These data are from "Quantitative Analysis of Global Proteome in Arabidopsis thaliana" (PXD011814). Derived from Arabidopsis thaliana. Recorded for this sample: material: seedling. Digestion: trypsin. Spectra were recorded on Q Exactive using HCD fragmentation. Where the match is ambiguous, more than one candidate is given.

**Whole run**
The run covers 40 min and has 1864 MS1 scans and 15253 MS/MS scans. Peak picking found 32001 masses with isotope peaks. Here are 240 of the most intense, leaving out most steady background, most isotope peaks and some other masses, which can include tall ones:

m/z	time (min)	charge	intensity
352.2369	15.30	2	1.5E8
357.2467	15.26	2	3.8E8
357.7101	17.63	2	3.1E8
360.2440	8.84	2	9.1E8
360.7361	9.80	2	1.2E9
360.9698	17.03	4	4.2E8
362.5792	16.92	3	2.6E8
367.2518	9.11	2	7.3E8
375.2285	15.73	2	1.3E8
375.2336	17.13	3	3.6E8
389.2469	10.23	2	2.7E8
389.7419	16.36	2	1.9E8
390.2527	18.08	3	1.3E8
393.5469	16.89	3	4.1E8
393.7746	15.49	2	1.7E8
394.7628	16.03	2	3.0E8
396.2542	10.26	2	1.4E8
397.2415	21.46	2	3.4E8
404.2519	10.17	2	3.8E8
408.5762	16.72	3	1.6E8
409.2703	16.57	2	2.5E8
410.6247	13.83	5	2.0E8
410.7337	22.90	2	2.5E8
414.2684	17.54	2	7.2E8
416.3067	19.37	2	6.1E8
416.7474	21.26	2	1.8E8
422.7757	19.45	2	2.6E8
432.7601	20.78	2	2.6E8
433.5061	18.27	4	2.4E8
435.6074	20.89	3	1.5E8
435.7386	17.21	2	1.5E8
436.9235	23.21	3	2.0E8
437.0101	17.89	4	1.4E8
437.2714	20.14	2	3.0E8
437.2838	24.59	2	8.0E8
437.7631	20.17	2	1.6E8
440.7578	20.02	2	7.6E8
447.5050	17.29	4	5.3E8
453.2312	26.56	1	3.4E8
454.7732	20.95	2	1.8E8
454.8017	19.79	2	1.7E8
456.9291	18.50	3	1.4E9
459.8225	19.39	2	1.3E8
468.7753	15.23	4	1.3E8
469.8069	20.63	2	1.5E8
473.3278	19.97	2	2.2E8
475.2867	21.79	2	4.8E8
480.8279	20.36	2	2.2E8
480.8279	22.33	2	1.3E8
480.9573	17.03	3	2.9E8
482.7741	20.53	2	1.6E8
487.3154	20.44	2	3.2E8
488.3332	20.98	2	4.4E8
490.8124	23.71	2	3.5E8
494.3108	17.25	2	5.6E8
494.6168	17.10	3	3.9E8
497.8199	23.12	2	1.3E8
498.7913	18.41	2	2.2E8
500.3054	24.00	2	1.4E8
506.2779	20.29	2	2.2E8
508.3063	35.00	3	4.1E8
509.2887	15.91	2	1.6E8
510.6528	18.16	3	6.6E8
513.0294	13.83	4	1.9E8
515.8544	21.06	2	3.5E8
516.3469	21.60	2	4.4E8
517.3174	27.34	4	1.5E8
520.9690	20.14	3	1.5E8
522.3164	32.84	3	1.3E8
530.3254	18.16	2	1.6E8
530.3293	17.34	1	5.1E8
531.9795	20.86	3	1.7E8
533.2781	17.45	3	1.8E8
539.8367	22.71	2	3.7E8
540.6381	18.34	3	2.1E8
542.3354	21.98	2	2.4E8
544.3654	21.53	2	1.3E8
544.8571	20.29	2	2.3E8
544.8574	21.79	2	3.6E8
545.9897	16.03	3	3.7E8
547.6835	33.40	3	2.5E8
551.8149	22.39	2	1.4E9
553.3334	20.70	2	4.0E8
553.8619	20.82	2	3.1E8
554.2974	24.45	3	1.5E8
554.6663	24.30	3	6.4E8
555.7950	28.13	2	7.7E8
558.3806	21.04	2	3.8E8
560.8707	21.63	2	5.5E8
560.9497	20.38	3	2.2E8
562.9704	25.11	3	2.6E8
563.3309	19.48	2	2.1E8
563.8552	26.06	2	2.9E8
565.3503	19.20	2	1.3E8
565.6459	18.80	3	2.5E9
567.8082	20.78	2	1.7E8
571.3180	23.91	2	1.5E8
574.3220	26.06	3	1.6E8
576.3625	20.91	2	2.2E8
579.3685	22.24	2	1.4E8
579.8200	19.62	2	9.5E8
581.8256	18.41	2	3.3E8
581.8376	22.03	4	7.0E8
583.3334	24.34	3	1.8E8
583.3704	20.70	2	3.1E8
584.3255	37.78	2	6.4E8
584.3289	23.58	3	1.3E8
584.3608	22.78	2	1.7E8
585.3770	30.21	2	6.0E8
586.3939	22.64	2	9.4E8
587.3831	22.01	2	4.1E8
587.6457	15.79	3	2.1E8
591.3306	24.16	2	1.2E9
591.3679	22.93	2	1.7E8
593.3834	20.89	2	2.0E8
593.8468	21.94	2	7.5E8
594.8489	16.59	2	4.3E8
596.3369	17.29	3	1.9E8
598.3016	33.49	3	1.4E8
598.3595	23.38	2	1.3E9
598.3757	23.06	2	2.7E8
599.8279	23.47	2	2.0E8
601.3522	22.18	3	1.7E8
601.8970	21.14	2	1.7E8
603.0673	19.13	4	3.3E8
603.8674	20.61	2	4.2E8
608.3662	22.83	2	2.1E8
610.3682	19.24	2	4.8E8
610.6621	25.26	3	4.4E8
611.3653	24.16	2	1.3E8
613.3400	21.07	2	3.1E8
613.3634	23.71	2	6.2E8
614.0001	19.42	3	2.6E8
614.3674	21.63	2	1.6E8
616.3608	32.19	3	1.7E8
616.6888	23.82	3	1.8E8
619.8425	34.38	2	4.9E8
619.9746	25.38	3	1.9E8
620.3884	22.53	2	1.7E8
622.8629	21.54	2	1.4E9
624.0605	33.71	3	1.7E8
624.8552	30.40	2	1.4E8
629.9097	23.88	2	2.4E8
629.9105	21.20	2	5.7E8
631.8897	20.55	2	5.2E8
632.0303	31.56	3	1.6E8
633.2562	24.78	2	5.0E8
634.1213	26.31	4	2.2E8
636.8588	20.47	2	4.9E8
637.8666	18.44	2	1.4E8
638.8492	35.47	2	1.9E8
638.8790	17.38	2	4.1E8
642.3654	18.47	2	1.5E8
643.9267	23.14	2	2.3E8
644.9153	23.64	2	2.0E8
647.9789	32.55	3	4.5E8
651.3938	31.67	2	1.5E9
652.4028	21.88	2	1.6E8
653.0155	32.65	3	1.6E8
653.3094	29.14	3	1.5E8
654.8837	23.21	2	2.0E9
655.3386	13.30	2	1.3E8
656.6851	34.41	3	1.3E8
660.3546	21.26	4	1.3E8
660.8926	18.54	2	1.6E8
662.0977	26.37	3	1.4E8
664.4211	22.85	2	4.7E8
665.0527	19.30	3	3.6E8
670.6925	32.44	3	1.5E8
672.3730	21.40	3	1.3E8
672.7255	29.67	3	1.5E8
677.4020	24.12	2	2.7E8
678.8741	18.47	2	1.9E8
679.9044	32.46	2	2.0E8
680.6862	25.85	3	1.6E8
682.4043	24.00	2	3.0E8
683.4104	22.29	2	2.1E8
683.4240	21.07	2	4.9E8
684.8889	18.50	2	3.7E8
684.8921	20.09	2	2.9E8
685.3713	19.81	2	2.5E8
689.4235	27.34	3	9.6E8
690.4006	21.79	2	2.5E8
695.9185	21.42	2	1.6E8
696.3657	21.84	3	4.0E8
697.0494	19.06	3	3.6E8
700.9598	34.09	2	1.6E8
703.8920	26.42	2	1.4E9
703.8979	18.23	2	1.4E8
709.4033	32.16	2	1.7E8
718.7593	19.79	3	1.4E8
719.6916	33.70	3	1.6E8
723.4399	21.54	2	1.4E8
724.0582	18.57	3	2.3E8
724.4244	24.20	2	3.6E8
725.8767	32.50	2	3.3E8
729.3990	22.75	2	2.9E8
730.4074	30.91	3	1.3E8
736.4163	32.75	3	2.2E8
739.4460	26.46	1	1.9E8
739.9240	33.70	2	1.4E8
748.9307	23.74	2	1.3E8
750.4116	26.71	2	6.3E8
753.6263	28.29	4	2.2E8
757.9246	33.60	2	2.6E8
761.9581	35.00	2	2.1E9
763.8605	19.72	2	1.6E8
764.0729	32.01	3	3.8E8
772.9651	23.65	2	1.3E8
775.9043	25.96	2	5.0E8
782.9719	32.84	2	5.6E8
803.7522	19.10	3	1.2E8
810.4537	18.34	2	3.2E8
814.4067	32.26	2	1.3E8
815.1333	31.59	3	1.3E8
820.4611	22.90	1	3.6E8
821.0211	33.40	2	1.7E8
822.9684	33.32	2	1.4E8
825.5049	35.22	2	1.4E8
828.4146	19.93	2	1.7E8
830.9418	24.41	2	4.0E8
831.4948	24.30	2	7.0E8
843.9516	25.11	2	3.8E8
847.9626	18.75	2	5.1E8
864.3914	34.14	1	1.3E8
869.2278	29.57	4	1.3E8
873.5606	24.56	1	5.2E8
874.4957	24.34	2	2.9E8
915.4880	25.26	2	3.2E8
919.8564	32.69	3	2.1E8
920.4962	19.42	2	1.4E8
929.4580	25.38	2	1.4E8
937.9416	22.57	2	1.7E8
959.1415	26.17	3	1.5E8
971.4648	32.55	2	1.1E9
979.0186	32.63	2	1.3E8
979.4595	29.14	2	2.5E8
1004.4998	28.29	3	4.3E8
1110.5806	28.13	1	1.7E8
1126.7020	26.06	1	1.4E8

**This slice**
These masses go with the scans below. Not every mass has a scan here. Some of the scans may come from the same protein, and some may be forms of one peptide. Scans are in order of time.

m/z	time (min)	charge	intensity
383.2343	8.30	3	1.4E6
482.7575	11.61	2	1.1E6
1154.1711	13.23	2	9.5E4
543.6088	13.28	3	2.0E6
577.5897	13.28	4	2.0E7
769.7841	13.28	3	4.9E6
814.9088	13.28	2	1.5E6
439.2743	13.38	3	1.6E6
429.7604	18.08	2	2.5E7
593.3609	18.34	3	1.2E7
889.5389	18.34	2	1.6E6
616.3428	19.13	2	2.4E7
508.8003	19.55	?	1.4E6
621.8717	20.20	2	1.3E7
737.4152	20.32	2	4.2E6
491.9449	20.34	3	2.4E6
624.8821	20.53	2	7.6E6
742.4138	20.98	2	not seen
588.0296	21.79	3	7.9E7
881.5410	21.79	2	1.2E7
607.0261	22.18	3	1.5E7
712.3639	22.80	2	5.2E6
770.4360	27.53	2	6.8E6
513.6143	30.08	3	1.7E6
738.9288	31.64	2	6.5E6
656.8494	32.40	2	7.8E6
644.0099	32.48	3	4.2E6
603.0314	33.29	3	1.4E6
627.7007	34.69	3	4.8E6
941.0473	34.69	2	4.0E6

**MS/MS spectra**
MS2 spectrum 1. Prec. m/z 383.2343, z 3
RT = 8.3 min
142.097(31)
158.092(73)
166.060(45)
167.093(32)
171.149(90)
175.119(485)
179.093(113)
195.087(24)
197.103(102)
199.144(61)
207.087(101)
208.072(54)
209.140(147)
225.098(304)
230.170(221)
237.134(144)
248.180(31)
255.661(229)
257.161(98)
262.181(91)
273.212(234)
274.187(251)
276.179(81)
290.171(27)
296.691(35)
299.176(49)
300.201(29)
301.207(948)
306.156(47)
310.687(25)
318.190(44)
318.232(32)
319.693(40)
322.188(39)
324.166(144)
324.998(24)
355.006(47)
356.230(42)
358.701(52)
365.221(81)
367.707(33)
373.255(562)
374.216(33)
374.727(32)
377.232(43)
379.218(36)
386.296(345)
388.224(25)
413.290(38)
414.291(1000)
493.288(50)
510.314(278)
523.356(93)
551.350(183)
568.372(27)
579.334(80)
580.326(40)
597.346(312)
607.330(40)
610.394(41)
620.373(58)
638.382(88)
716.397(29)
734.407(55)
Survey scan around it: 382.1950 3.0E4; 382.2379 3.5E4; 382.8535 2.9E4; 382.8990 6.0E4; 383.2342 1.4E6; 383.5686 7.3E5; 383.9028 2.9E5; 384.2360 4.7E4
Interpretation: (tmt)-AIHSHVVR (prob. 0.99)
Identified fragments: [(158.092, "y1-17"), (171.149, "int VV-28"), (175.119, "y1"), (197.103, "int HS-28"), (199.144, "int VV"), (207.087, "int HS-18"), (209.140, "int HV-28"), (225.098, "int HS"), (230.170, "intact tag"), (237.134, "int HV"), (255.661, "y4(2+)"), (257.161, "y2-17"), (273.212, "a1"), (274.187, "y2"), (276.179, "b3(2+)"), (290.171, "y5-18(2+)"), (299.176, "y5(2+)"), (301.207, "b1"), (306.156, "int SHV-18"), (310.687, "b4-18(2+)"), (319.693, "b4(2+)"), (324.166, "int SHV"), (356.230, "y3-17"), (358.701, "y6-18(2+)"), (367.707, "y6(2+)"), (373.255, "y3"), (377.232, "parent-18(3+)"), (379.218, "b5-18(2+)"), (386.296, "a2"), (388.224, "b5(2+)"), (414.291, "b2"), (493.288, "y4-17"), (510.314, "y4"), (523.356, "a3"), (551.350, "b3"), (579.334, "y5-18"), (597.346, "y5"), (620.373, "b4-18"), (638.382, "b4"), (716.397, "y6-18"), (734.407, "y6")]

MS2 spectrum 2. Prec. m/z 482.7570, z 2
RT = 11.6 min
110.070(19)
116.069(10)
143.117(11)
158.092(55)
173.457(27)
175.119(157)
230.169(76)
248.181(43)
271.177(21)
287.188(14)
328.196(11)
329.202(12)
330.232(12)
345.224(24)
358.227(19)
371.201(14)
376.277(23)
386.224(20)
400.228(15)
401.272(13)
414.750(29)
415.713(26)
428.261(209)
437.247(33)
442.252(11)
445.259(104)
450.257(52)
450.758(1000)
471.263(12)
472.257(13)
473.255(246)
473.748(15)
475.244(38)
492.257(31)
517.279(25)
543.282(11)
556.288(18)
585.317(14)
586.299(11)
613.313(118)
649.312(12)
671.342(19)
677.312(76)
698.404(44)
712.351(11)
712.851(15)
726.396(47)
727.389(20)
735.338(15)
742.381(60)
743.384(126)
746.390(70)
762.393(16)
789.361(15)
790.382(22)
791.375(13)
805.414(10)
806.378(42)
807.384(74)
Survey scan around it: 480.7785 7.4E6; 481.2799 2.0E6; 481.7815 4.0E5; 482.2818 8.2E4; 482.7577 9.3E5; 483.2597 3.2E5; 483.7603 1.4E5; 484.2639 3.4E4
Interpretation: (tmt)-GADM(ox)GLR (prob. 0.99)
Identified fragments: [(158.092, "y1-17"), (175.119, "y1"), (230.169, "intact tag"), (271.177, "y2-17"), (287.188, "b1"), (328.196, "y3-17"), (330.232, "a2"), (345.224, "y3"), (358.227, "b2"), (428.261, "y4-64"), (445.259, "a3"), (450.758, "parent-64(2+)"), (473.255, "b3"), (473.748, "parent-18(2+)"), (492.257, "y4"), (556.288, "b4-64"), (613.313, "b5-64"), (649.312, "a5"), (677.312, "b5"), (726.396, "b6-64")]

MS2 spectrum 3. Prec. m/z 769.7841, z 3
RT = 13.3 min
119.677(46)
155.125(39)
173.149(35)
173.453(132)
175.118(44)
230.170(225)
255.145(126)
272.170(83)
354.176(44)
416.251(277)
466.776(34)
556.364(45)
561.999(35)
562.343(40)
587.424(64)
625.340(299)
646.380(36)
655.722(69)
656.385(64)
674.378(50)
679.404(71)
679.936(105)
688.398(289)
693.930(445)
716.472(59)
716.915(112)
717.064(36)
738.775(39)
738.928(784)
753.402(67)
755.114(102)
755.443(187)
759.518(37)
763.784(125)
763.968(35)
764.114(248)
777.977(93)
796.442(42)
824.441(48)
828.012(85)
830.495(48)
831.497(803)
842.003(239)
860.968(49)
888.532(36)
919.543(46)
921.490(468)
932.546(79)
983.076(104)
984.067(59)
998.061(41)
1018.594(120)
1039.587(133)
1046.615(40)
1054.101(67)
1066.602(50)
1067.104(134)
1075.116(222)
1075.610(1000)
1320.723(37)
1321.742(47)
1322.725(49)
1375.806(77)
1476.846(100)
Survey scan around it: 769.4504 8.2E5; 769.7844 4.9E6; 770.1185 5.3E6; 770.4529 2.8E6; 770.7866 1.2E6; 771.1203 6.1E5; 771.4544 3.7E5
Interpretation: (tmt)-K(tmt)EDTPK(tmt)PAQPGQAPR (prob. 0.99)
Identified fragments: [(175.118, "y1"), (230.170, "intact tag"), (255.145, "y2-17"), (272.170, "y2"), (354.176, "int AQPG"), (416.251, "b3(2+)"), (466.776, "b4(2+)"), (556.364, "int TPK(tmt)"), (587.424, "b1"), (625.340, "y6"), (688.398, "y11(2+)"), (693.930, "b6(2+)"), (716.472, "b2"), (738.928, "y12(2+)"), (753.402, "y7"), (763.784, "parent-18(3+)"), (764.114, "parent-17(3+)"), (777.977, "b8(2+)"), (796.442, "y13(2+)"), (824.441, "y8"), (831.497, "b3"), (842.003, "b9(2+)"), (860.968, "y14(2+)"), (921.490, "y9"), (932.546, "b4"), (983.076, "b12(2+)"), (1018.594, "b13(2+)"), (1067.104, "b14(2+)"), (1375.806, "y11"), (1476.846, "y12")]

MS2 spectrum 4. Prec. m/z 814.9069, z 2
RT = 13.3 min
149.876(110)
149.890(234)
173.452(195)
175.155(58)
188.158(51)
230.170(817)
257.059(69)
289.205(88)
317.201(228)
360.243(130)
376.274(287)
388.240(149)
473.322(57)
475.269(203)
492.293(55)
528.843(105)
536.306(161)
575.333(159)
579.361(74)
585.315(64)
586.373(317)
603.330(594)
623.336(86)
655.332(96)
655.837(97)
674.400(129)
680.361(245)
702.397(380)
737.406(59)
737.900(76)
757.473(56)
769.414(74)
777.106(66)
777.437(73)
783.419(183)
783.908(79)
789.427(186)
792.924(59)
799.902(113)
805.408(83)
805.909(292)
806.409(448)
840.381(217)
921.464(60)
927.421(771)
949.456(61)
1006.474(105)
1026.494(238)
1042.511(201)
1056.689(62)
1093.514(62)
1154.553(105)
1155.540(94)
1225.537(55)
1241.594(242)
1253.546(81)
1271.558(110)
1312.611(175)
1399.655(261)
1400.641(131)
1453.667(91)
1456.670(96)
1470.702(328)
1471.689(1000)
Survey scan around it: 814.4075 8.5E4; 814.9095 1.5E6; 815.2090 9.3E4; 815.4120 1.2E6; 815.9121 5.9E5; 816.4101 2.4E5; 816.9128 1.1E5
Interpretation: (tmt)-SASQVSC(cam)GSC(cam)K(tmt) (prob. 0.99)
Identified fragments: [(230.170, "intact tag"), (289.205, "a1"), (317.201, "b1"), (360.243, "a2"), (376.274, "y1"), (388.240, "b2"), (475.269, "b3"), (536.306, "y2"), (575.333, "a4"), (585.315, "b4-18"), (603.330, "b4"), (623.336, "y3"), (674.400, "a5"), (680.361, "y4"), (702.397, "b5"), (789.427, "b6"), (805.909, "parent-18(2+)"), (806.409, "parent-17(2+)"), (840.381, "y5"), (921.464, "a7"), (927.421, "y6"), (949.456, "b7"), (1006.474, "b8"), (1026.494, "y7"), (1093.514, "b9"), (1154.553, "y8"), (1241.594, "y9"), (1253.546, "b10"), (1312.611, "y10")]

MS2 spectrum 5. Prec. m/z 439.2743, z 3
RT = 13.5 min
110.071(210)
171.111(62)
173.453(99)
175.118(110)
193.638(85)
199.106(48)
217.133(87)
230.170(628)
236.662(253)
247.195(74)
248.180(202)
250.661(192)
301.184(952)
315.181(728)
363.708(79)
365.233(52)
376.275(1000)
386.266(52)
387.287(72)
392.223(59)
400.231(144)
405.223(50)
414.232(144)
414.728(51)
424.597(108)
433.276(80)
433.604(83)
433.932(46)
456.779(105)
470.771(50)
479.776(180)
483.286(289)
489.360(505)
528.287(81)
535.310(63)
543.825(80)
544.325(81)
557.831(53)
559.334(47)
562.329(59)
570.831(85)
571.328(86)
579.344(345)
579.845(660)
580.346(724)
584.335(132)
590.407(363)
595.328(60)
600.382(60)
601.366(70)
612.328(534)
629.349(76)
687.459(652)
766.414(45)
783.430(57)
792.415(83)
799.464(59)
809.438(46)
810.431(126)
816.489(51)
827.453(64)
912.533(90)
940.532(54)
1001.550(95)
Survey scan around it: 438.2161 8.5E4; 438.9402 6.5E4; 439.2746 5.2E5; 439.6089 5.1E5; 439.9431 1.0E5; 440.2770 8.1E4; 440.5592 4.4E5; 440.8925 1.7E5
Interpretation: (tmt)-RNEPTIK(tmt) (prob. 0.99)
Identified fragments: [(171.111, "int PT-28"), (193.638, "b1(2+)"), (199.106, "int PT"), (230.170, "intact tag"), (250.661, "b2(2+)"), (315.181, "b3(2+)"), (363.708, "b4(2+)"), (376.275, "y1"), (386.266, "b1"), (405.223, "b5-18(2+)"), (414.232, "b5(2+)"), (433.276, "parent-18(3+)"), (433.604, "parent-17(3+)"), (456.779, "y6-18(2+)"), (470.771, "b6(2+)"), (483.286, "b2-17"), (489.360, "y2"), (590.407, "y3"), (601.366, "a3"), (612.328, "b3-17"), (629.349, "b3"), (687.459, "y4"), (799.464, "y5-17"), (809.438, "b5-18"), (810.431, "b5-17"), (816.489, "y5"), (827.453, "b5"), (912.533, "y6-18"), (940.532, "b6")]

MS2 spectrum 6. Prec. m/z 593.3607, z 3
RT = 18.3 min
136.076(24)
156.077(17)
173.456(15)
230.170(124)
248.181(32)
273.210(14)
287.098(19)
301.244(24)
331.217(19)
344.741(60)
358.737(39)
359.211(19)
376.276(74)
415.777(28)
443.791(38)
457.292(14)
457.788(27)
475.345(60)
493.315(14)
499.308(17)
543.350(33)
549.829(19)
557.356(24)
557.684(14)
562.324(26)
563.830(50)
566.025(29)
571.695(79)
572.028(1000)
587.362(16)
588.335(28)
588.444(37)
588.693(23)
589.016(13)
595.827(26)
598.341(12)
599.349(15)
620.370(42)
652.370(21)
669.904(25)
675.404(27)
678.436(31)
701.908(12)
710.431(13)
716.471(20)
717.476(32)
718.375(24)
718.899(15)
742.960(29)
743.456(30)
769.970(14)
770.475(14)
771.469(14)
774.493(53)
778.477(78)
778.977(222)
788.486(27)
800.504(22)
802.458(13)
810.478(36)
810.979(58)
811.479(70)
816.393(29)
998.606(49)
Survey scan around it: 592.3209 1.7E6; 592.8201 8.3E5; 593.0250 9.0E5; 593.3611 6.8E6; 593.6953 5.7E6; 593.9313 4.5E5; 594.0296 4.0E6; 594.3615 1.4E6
Interpretation: (tmt)-EK(tmt)PTM(ox)ELVK(tmt) (prob. 0.90)
Identified fragments: [(230.170, "intact tag"), (331.217, "a1"), (358.737, "b2(2+)"), (359.211, "b1"), (376.276, "y1"), (457.788, "b4(2+)"), (475.345, "y2"), (572.028, "parent-64(3+)"), (587.362, "parent-18(3+)"), (595.827, "b6(2+)"), (652.370, "b7(2+)"), (678.436, "y8-64(2+)"), (701.908, "b8(2+)"), (710.431, "y8(2+)"), (716.471, "b2"), (717.476, "y4"), (800.504, "y5-64"), (998.606, "y7-64")]

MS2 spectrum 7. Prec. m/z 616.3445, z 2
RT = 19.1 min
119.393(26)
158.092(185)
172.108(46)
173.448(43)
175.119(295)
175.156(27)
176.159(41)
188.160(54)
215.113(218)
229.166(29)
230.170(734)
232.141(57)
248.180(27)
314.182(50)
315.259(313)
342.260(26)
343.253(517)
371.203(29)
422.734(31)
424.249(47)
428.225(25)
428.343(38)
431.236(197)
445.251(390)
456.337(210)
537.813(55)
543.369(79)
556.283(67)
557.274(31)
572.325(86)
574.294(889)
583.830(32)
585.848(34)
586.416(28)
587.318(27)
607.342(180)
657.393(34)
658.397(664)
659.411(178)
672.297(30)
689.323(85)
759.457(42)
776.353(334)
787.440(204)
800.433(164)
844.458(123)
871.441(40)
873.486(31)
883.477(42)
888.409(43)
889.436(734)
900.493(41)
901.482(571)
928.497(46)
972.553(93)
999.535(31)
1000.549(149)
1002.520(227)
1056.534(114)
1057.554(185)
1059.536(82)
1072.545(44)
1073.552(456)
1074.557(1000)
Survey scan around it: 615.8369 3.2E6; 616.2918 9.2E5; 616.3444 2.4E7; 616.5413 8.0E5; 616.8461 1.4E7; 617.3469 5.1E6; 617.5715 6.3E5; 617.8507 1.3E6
Interpretation: (tmt)-IISDEGGVGR (prob. 0.99)
Identified fragments: [(158.092, "y1-17"), (175.119, "y1"), (215.113, "y2-17"), (230.170, "intact tag"), (232.141, "y2"), (314.182, "y3-17"), (315.259, "a1"), (343.253, "b1"), (371.203, "y4-17"), (428.225, "y5-17"), (428.343, "a2"), (445.251, "y5"), (456.337, "b2"), (543.369, "b3"), (556.283, "y6-18"), (574.294, "y6"), (607.342, "parent-18(2+)"), (658.397, "b4"), (672.297, "y7-17"), (689.323, "y7"), (776.353, "y8"), (787.440, "b5"), (844.458, "b6"), (873.486, "a7"), (883.477, "b7-18"), (889.436, "y9"), (901.482, "b7"), (972.553, "a8"), (1000.549, "b8")]

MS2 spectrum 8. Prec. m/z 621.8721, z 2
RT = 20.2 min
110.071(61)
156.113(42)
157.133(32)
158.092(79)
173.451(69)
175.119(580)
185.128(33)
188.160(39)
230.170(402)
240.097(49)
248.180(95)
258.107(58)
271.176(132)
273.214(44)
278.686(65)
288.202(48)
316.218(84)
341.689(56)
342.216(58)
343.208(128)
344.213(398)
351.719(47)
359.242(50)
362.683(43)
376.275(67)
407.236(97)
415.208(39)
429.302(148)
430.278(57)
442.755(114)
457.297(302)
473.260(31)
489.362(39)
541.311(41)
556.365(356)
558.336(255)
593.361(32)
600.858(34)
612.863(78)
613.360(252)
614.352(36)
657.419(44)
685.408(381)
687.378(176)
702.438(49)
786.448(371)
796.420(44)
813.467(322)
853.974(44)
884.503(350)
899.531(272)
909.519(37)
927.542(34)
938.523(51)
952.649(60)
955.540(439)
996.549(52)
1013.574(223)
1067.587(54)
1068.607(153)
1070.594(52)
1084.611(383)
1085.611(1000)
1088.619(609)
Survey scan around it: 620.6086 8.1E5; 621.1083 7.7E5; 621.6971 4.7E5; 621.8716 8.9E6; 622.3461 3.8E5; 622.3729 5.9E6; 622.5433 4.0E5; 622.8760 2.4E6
Interpretation: (tmt)-NIVEQAAIR (prob. 0.99)
Identified fragments: [(157.133, "int AI-28"), (158.092, "y1-17"), (175.119, "y1"), (185.128, "int AI"), (230.170, "intact tag"), (240.097, "int EQ-18"), (258.107, "int EQ"), (271.176, "y2-17"), (288.202, "y2"), (316.218, "a1"), (342.216, "y3-17"), (344.213, "b1"), (359.242, "y3"), (429.302, "a2"), (430.278, "y4"), (457.297, "b2"), (541.311, "y5-17"), (556.365, "b3"), (558.336, "y5"), (612.863, "parent-18(2+)"), (613.360, "parent-17(2+)"), (685.408, "b4"), (687.378, "y6"), (786.448, "y7"), (813.467, "b5"), (884.503, "b6"), (899.531, "y8"), (927.542, "a7"), (955.540, "b7")]

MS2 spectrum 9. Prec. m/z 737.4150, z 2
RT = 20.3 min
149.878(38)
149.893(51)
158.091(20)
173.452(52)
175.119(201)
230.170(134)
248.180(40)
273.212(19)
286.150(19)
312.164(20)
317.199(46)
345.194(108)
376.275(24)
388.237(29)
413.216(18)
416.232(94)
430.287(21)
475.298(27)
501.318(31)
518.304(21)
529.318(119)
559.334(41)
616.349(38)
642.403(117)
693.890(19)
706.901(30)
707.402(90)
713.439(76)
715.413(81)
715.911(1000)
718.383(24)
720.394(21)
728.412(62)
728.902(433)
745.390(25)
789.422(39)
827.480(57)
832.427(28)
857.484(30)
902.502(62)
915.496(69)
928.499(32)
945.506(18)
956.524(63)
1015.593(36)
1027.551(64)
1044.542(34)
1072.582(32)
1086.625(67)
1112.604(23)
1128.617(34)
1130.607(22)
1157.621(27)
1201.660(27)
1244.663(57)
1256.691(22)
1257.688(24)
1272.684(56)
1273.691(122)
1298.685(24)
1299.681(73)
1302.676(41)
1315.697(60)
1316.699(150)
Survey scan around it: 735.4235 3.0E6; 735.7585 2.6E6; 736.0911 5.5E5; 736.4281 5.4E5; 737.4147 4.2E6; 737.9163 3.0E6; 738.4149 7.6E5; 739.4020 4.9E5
Interpretation: (tmt)-SLEGLQTNVQR (prob. 0.99)
Identified fragments: [(158.091, "y1-17"), (175.119, "y1"), (230.170, "intact tag"), (286.150, "y2-17"), (317.199, "b1"), (430.287, "b2"), (559.334, "b3"), (616.349, "b4"), (728.412, "parent-18(2+)"), (728.902, "parent-17(2+)"), (745.390, "y6"), (857.484, "b6"), (915.496, "y8"), (1044.542, "y9"), (1072.582, "b8"), (1157.621, "y10")]

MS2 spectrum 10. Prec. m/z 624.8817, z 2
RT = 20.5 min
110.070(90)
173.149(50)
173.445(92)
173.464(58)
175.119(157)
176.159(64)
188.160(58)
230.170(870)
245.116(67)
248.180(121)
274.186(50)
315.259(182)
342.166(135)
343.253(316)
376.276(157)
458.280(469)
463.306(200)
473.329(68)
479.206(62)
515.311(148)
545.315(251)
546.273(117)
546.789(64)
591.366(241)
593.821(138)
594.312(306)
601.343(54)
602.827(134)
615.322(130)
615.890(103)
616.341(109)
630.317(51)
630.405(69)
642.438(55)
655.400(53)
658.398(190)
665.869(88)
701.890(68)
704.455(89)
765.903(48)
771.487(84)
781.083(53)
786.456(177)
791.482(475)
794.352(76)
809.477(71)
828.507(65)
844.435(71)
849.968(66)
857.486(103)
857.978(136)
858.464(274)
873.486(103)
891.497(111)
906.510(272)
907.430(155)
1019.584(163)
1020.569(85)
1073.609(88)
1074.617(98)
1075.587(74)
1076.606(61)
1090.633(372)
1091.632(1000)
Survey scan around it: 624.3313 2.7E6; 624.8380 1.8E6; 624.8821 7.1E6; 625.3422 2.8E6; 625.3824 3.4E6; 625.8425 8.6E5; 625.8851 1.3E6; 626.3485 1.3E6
Interpretation: (tmt)-LDSIQSK(tmt) (prob. 0.99)
Identified fragments: [(230.170, "intact tag"), (315.259, "a1"), (343.253, "b1"), (376.276, "y1"), (458.280, "b2"), (463.306, "y2"), (545.315, "b3"), (591.366, "y3"), (630.405, "a4"), (658.398, "b4"), (704.455, "y4"), (786.456, "b5"), (791.482, "y5"), (873.486, "b6"), (906.510, "y6")]

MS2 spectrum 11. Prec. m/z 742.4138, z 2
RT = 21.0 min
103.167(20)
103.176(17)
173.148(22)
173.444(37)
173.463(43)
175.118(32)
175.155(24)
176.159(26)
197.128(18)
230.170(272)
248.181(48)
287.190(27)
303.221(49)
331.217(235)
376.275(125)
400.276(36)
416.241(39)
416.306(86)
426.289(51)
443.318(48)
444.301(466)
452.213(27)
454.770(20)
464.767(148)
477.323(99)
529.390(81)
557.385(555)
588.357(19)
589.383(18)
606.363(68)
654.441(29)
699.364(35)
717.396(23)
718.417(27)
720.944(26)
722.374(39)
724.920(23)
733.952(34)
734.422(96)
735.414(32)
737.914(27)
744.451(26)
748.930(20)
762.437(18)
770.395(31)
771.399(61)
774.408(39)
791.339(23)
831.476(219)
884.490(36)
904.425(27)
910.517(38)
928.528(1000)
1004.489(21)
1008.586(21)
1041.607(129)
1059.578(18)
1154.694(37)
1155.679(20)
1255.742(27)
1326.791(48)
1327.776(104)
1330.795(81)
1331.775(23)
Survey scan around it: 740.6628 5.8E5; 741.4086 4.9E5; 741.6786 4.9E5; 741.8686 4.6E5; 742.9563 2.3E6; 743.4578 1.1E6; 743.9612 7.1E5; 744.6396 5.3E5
Interpretation: unknown

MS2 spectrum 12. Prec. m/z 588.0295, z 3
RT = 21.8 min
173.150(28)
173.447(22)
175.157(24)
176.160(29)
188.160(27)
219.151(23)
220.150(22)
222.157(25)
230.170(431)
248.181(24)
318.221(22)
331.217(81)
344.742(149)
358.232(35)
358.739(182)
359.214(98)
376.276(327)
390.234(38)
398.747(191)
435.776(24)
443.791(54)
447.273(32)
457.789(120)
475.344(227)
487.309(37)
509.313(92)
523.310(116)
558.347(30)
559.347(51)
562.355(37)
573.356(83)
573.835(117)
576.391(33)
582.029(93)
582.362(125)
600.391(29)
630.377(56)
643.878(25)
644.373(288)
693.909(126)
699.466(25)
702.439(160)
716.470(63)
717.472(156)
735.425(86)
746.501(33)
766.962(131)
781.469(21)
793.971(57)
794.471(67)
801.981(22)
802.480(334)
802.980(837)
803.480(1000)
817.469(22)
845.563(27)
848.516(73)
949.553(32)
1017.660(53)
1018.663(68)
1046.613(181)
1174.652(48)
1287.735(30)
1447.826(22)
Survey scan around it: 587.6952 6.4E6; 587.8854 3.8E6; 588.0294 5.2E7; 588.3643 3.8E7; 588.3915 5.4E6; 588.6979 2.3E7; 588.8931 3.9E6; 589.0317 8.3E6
Compared with scan 6, the neutral mass is about 15.99 Da lighter. The peaks in common include scan 6's b1, b2, b2(2+), b4(2+), y1, y2 and y4. Shifted by that mass, divided by the ion's charge: that scan's b7(2+) to 644.373, b8(2+) to 693.909, y8(2+) to 702.439.
Interpretation: (tmt)-EK(tmt)PTMELVK(tmt) (prob. 0.99)
Identified fragments: [(230.170, "intact tag"), (331.217, "a1"), (358.739, "b2(2+)"), (359.214, "b1"), (376.276, "y1"), (457.789, "b4(2+)"), (475.344, "y2"), (523.310, "b5(2+)"), (582.029, "parent-18(3+)"), (582.362, "parent-18(3+) isotope"), (644.373, "b7(2+)"), (693.909, "b8(2+)"), (699.466, "y4-18"), (702.439, "y8(2+)"), (716.470, "b2"), (717.472, "y4"), (848.516, "y5"), (949.553, "y6"), (1046.613, "y7"), (1174.652, "b6"), (1287.735, "b7")]

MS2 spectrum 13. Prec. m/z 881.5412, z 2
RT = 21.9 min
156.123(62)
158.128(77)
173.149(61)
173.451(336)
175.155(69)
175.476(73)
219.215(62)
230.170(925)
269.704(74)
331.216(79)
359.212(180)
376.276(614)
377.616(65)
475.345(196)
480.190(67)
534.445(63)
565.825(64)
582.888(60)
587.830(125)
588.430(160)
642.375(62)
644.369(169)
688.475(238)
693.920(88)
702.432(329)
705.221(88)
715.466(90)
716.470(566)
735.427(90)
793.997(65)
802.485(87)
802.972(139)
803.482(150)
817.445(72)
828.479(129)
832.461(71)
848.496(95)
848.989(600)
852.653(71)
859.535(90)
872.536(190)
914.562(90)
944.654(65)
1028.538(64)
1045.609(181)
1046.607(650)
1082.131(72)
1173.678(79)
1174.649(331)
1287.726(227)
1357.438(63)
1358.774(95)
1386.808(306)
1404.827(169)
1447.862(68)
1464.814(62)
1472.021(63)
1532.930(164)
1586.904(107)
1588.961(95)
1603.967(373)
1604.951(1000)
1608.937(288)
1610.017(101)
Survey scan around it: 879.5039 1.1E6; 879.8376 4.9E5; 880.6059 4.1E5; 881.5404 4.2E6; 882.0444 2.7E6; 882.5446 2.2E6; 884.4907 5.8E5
Same neutral mass as scan 12, in a different charge state and at about the same time. The peaks in common include scan 12's b7, b7(2+), b8(2+), y1, y2, y5, y7 and y8(2+).
Interpretation: (tmt)-EK(tmt)PTMELVK(tmt) (prob. 0.99)
Identified fragments: [(230.170, "intact tag"), (331.216, "a1"), (359.212, "b1"), (376.276, "y1"), (475.345, "y2"), (587.830, "b6(2+)"), (588.430, "y3"), (644.369, "b7(2+)"), (688.475, "a2"), (693.920, "b8(2+)"), (702.432, "y8(2+)"), (716.470, "b2"), (848.496, "y5"), (872.536, "parent-18(2+)"), (914.562, "b4"), (1045.609, "b5"), (1046.607, "y7"), (1174.649, "b6"), (1287.726, "b7"), (1386.808, "b8")]

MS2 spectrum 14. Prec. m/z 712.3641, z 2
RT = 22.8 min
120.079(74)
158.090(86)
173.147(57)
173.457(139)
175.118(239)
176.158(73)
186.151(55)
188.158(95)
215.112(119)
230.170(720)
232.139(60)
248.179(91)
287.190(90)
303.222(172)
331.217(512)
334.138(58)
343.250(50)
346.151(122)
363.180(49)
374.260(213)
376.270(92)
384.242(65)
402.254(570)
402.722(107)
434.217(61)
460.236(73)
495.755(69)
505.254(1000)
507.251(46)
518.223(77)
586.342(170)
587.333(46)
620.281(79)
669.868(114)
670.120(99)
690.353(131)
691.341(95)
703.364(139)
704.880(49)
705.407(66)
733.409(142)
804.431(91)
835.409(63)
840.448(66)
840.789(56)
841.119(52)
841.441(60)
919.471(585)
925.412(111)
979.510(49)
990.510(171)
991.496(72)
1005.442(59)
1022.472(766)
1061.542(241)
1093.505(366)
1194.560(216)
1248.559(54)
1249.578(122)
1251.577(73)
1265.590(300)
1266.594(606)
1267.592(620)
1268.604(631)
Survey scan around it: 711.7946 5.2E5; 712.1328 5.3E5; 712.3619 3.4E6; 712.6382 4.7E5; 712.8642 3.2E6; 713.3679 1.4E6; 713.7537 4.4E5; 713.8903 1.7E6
Interpretation: (tmt)-TAPSFADAAMGR (prob. 0.99)
Identified fragments: [(120.079, "Imm-F"), (158.090, "y1-17"), (175.118, "y1"), (215.112, "y2-17"), (230.170, "intact tag"), (232.139, "y2"), (303.222, "a1"), (331.217, "b1"), (334.138, "int FAD"), (346.151, "y3-17"), (363.180, "y3"), (374.260, "a2"), (384.242, "b2-18"), (402.254, "b2"), (434.217, "y4"), (505.254, "y5"), (518.223, "int PSFAD"), (586.342, "b4"), (620.281, "y6"), (703.364, "parent-18(2+)"), (705.407, "a5"), (733.409, "b5"), (919.471, "b7"), (925.412, "y9"), (990.510, "b8"), (1005.442, "y10-17"), (1022.472, "y10"), (1061.542, "b9"), (1093.505, "y11")]

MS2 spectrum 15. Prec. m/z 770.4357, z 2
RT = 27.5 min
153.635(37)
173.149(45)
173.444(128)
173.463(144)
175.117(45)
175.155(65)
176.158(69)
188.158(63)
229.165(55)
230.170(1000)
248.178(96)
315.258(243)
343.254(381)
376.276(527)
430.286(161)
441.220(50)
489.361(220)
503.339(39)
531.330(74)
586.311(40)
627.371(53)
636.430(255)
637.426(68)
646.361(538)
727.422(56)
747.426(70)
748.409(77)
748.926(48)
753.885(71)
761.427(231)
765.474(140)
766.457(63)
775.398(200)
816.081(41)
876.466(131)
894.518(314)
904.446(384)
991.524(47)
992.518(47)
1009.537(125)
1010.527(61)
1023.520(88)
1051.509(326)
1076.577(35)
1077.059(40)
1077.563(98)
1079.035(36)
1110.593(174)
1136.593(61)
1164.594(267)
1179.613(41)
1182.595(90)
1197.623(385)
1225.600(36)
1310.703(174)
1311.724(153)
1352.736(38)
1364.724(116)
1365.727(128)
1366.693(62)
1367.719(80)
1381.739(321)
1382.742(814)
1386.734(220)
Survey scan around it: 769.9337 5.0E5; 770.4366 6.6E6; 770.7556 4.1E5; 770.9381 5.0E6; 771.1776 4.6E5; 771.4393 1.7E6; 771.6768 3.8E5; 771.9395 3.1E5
Interpretation: (tmt)-LSTDEEFLK(tmt) (prob. 0.99)
Identified fragments: [(230.170, "intact tag"), (315.258, "a1"), (343.254, "b1"), (376.276, "y1"), (430.286, "b2"), (489.361, "y2"), (503.339, "a3"), (531.330, "b3"), (636.430, "y3"), (646.361, "b4"), (761.427, "parent-18(2+)"), (765.474, "y4"), (775.398, "b5"), (894.518, "y5"), (904.446, "b6"), (991.524, "y6-18"), (992.518, "y6-17"), (1009.537, "y6"), (1023.520, "a7"), (1051.509, "b7"), (1110.593, "y7"), (1164.594, "b8"), (1179.613, "y8-18"), (1197.623, "y8")]

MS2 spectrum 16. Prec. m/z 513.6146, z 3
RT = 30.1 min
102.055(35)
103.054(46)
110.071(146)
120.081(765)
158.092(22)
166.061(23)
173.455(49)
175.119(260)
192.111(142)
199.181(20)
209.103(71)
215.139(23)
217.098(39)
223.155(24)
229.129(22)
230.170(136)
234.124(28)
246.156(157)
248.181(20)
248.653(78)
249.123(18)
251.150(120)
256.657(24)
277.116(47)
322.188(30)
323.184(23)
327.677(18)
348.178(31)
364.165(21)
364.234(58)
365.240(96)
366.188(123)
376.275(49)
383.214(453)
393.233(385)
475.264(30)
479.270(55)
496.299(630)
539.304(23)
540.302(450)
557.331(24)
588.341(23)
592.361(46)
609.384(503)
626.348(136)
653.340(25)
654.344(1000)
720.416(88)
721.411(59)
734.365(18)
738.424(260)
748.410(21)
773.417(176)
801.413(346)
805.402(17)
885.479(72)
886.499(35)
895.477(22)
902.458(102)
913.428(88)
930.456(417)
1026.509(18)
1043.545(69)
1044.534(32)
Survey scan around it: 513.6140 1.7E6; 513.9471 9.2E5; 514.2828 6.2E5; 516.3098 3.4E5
Interpretation: (tmt)-YFNFEILHAR (prob. 0.99)
Identified fragments: [(102.055, "Imm-E"), (110.071, "Imm-H"), (120.081, "Imm-F"), (158.092, "y1-17"), (175.119, "y1"), (192.111, "y3(2+)"), (209.103, "int HA"), (223.155, "int LH-28"), (229.129, "y2-17"), (230.170, "intact tag"), (246.156, "y2"), (248.653, "y4(2+)"), (249.123, "int FE-28"), (251.150, "int LH"), (277.116, "int FE"), (322.188, "int LHA"), (364.234, "int ILH"), (365.240, "a1"), (366.188, "y3-17"), (383.214, "y3"), (393.233, "b1"), (479.270, "y4-17"), (496.299, "y4"), (540.302, "b2"), (592.361, "y5-17"), (609.384, "y5"), (626.348, "a3"), (654.344, "b3"), (720.416, "y6-18"), (738.424, "y6"), (773.417, "a4"), (801.413, "b4"), (902.458, "a5"), (913.428, "b5-17"), (930.456, "b5"), (1026.509, "b6-17"), (1043.545, "b6")]

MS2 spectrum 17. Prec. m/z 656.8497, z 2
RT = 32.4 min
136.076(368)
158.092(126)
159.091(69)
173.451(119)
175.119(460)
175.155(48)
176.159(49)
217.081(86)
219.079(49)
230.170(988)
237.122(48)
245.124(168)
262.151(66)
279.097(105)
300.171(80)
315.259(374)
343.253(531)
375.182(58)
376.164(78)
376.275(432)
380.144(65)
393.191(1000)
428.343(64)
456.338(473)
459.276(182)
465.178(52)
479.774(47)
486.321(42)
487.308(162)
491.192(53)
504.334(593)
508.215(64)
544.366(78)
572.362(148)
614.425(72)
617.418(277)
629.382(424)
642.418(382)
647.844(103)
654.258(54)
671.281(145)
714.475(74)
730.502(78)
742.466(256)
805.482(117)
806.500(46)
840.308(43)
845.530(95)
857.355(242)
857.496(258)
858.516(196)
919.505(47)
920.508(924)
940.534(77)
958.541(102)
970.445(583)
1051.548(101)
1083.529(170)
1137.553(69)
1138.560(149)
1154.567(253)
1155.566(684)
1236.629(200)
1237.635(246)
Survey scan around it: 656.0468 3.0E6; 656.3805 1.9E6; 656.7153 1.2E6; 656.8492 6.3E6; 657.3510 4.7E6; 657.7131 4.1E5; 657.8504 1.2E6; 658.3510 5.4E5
Interpretation: (tmt)-ILWYDMSR (prob. 0.99)
Identified fragments: [(136.076, "Imm-Y"), (158.092, "y1-17"), (159.091, "Imm-W"), (175.119, "y1"), (219.079, "int MS"), (230.170, "intact tag"), (245.124, "y2-17"), (262.151, "y2"), (279.097, "int YD"), (300.171, "int LW"), (315.259, "a1"), (343.253, "b1"), (375.182, "y3-18"), (376.164, "y3-17"), (393.191, "y3"), (428.343, "a2"), (456.338, "b2"), (465.178, "int WYD"), (491.192, "y4-17"), (508.215, "y4"), (614.425, "a3"), (642.418, "b3"), (647.844, "parent-18(2+)"), (654.258, "y5-17"), (671.281, "y5"), (805.482, "b4"), (857.355, "y6"), (920.508, "b5"), (970.445, "y7"), (1051.548, "b6")]

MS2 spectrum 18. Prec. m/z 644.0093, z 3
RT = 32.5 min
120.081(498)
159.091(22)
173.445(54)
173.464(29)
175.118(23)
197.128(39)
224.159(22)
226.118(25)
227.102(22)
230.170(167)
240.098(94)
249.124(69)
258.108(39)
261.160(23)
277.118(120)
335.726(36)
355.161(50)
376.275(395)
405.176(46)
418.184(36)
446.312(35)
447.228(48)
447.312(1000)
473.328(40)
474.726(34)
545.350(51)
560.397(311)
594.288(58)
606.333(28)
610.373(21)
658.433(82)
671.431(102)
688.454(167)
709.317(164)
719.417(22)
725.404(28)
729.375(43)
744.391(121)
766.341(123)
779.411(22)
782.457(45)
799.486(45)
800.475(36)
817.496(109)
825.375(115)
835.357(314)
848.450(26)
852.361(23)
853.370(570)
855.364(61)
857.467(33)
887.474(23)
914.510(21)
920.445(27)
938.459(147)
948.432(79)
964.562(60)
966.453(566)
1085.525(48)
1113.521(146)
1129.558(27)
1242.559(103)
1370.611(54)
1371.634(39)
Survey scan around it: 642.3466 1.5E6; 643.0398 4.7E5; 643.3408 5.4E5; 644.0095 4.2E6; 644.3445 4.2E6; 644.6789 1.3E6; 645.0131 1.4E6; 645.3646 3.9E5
Interpretation: (tmt)-GC(cam)FDGSLFEQIAK(tmt) (prob. 0.99)
Identified fragments: [(120.081, "Imm-F"), (224.159, "y2(2+)"), (230.170, "intact tag"), (240.098, "int EQ-18"), (249.124, "int FE-28"), (258.108, "int EQ"), (261.160, "int LF"), (277.118, "int FE"), (376.275, "y1"), (405.176, "int FEQ"), (447.228, "b2"), (447.312, "y2"), (560.397, "y3"), (594.288, "b3"), (671.431, "y4-17"), (688.454, "y4"), (709.317, "b4"), (766.341, "b5"), (799.486, "y5-18"), (800.475, "y5-17"), (817.496, "y5"), (825.375, "a6"), (835.357, "b6-18"), (853.370, "b6"), (938.459, "a7"), (948.432, "b7-18"), (964.562, "y6"), (966.453, "b7"), (1085.525, "a8"), (1113.521, "b8"), (1242.559, "b9"), (1370.611, "b10")]

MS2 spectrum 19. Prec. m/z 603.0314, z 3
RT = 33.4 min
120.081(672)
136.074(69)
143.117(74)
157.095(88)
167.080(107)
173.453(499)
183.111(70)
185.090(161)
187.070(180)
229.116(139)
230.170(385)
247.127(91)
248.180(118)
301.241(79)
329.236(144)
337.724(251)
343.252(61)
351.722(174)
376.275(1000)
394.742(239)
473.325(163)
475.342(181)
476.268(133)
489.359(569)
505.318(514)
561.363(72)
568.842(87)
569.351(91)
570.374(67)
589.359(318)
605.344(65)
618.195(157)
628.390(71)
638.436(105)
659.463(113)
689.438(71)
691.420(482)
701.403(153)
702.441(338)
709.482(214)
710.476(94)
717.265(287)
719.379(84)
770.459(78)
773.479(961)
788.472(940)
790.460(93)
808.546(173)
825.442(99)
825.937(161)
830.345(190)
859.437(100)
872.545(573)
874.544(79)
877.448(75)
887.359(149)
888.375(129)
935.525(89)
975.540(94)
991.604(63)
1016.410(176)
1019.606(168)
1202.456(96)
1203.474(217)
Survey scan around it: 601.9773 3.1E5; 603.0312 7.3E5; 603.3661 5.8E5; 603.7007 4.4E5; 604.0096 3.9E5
Interpretation: (tmt)-VM(ox)LIAVFPSVEK(tmt) (prob. 0.99)
Identified fragments: [(120.081, "Imm-F"), (157.095, "int PS-28"), (167.080, "int PS-18"), (185.090, "int PS"), (229.116, "int VE"), (230.170, "intact tag"), (301.241, "a1"), (329.236, "b1"), (376.275, "y1"), (394.742, "y5(2+)"), (476.268, "b2"), (505.318, "y2"), (561.363, "a3"), (589.359, "b3"), (691.420, "y4"), (702.441, "b4"), (709.482, "b5-64"), (770.459, "y5-18"), (773.479, "b5"), (788.472, "y5"), (808.546, "b6-64"), (872.545, "b6"), (935.525, "y6"), (1019.606, "b7")]

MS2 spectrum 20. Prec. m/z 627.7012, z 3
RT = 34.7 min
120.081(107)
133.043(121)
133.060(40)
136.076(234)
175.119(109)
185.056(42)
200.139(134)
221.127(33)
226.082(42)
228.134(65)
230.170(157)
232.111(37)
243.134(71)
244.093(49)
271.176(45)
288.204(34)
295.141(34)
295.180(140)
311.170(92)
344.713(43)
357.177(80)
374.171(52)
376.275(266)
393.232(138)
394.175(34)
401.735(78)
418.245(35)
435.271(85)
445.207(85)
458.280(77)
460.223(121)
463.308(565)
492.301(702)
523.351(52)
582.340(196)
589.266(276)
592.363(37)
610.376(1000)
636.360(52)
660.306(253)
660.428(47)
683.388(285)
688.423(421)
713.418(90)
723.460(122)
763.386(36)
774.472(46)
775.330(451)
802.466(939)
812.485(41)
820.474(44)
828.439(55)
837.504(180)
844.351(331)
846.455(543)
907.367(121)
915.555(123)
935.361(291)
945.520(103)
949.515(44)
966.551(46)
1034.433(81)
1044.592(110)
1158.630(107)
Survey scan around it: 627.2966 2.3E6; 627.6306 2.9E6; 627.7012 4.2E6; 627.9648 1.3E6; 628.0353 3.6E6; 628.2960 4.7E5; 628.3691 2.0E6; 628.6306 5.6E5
Interpretation: (tmt)-YVPVNLENIFSK(tmt) (prob. 0.99)
Identified fragments: [(120.081, "Imm-F"), (136.076, "Imm-Y"), (200.139, "int NL-28"), (226.082, "int EN-18"), (228.134, "int NL"), (230.170, "intact tag"), (243.134, "int LE"), (244.093, "int EN"), (311.170, "int PVN"), (357.177, "int NLE"), (376.275, "y1"), (393.232, "b1"), (463.308, "y2"), (492.301, "b2"), (592.363, "y3-18"), (610.376, "y3"), (660.428, "a4"), (688.423, "b4"), (723.460, "y4"), (774.472, "a5"), (802.466, "b5"), (820.474, "y5-17"), (837.504, "y5"), (915.555, "b6"), (949.515, "y6-17"), (966.551, "y6"), (1044.592, "b7"), (1158.630, "b8")]

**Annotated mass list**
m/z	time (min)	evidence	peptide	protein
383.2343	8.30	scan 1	(tmt)-AIHSHVVR	RPS26C (or a close relative)
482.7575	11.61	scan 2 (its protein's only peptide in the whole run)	(tmt)-GADM(ox)GLR	GGP3 (rests on one peptide)
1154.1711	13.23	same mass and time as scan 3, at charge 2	(tmt)-K(tmt)EDTPK(tmt)PAQPGQAPR	RPS26C
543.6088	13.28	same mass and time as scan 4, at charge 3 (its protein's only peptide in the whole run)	(tmt)-SASQVSC(cam)GSC(cam)K(tmt)	HDT1 (rests on one peptide)
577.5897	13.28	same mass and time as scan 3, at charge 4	(tmt)-K(tmt)EDTPK(tmt)PAQPGQAPR	RPS26C
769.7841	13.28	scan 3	(tmt)-K(tmt)EDTPK(tmt)PAQPGQAPR	RPS26C
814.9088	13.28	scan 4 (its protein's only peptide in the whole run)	(tmt)-SASQVSC(cam)GSC(cam)K(tmt)	HDT1 (rests on one peptide)
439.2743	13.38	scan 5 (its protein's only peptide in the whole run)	(tmt)-RNEPTIK(tmt)	Uncharacterized protein At2g30880 (O80853) (rests on one peptide)
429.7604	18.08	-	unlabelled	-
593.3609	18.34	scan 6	(tmt)-EK(tmt)PTM(ox)ELVK(tmt)	RPL13B
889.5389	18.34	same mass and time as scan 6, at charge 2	(tmt)-EK(tmt)PTM(ox)ELVK(tmt)	RPL13B
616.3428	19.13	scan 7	(tmt)-IISDEGGVGR	PSA3
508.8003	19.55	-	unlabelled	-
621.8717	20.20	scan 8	(tmt)-NIVEQAAIR	RPS26C (or a close relative)
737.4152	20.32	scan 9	(tmt)-SLEGLQTNVQR	RPL13B
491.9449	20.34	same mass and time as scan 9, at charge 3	(tmt)-SLEGLQTNVQR	RPL13B
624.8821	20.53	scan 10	(tmt)-LDSIQSK(tmt)	RICE1
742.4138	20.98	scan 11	unlabelled	-
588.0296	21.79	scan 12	(tmt)-EK(tmt)PTMELVK(tmt)	RPL13B
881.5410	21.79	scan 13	(tmt)-EK(tmt)PTMELVK(tmt)	RPL13B
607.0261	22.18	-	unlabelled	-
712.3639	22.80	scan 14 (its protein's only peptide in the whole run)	(tmt)-TAPSFADAAMGR	GEM (rests on one peptide)
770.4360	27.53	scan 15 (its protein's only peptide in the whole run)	(tmt)-LSTDEEFLK(tmt)	HXXXD-type acyl-transferase family protein (A0A5S9YI09) (rests on one peptide)
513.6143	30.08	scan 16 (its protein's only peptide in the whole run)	(tmt)-YFNFEILHAR	LHCB7 (rests on one peptide)
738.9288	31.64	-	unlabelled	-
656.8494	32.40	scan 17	(tmt)-ILWYDMSR	RICE1
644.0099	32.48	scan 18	(tmt)-GC(cam)FDGSLFEQIAK(tmt)	PXG3
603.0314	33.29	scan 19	(tmt)-VM(ox)LIAVFPSVEK(tmt)	PSA3
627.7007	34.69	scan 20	(tmt)-YVPVNLENIFSK(tmt)	PXG3
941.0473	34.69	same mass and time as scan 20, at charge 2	(tmt)-YVPVNLENIFSK(tmt)	PXG3

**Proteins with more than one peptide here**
- Scans 1, 3 and 8: 3 peptides of Small ribosomal subunit protein eS26x (RPS26C, Q9LYK9). These scans cover residues 43-51, 78-85 and 105-119 of its 130 residues. 2 of the peptides could also come from a close relative.
- Scans 6, 9, 12 and 13: 2 peptides of Large ribosomal subunit protein eL13z (RPL13B, P41127). These scans cover residues 104-114 and 158-166 of its 206 residues.
- Scans 7 and 19: 2 peptides of Photosystem I assembly factor PSA3, chloroplastic (PSA3, Q9M3C6). These scans cover residues 74-83 and 216-227 of its 277 residues.
- Scans 10 and 17: 2 peptides of Protein RISC-INTERACTING CLEARING 3'-5' EXORIBONUCLEASE 1 (RICE1, Q9SF21). These scans cover residues 157-171 of its 200 residues.
- Scans 18 and 20: 2 peptides of Probable peroxygenase 3 (PXG3, O22788). These scans cover residues 146-157 and 215-227 of its 236 residues.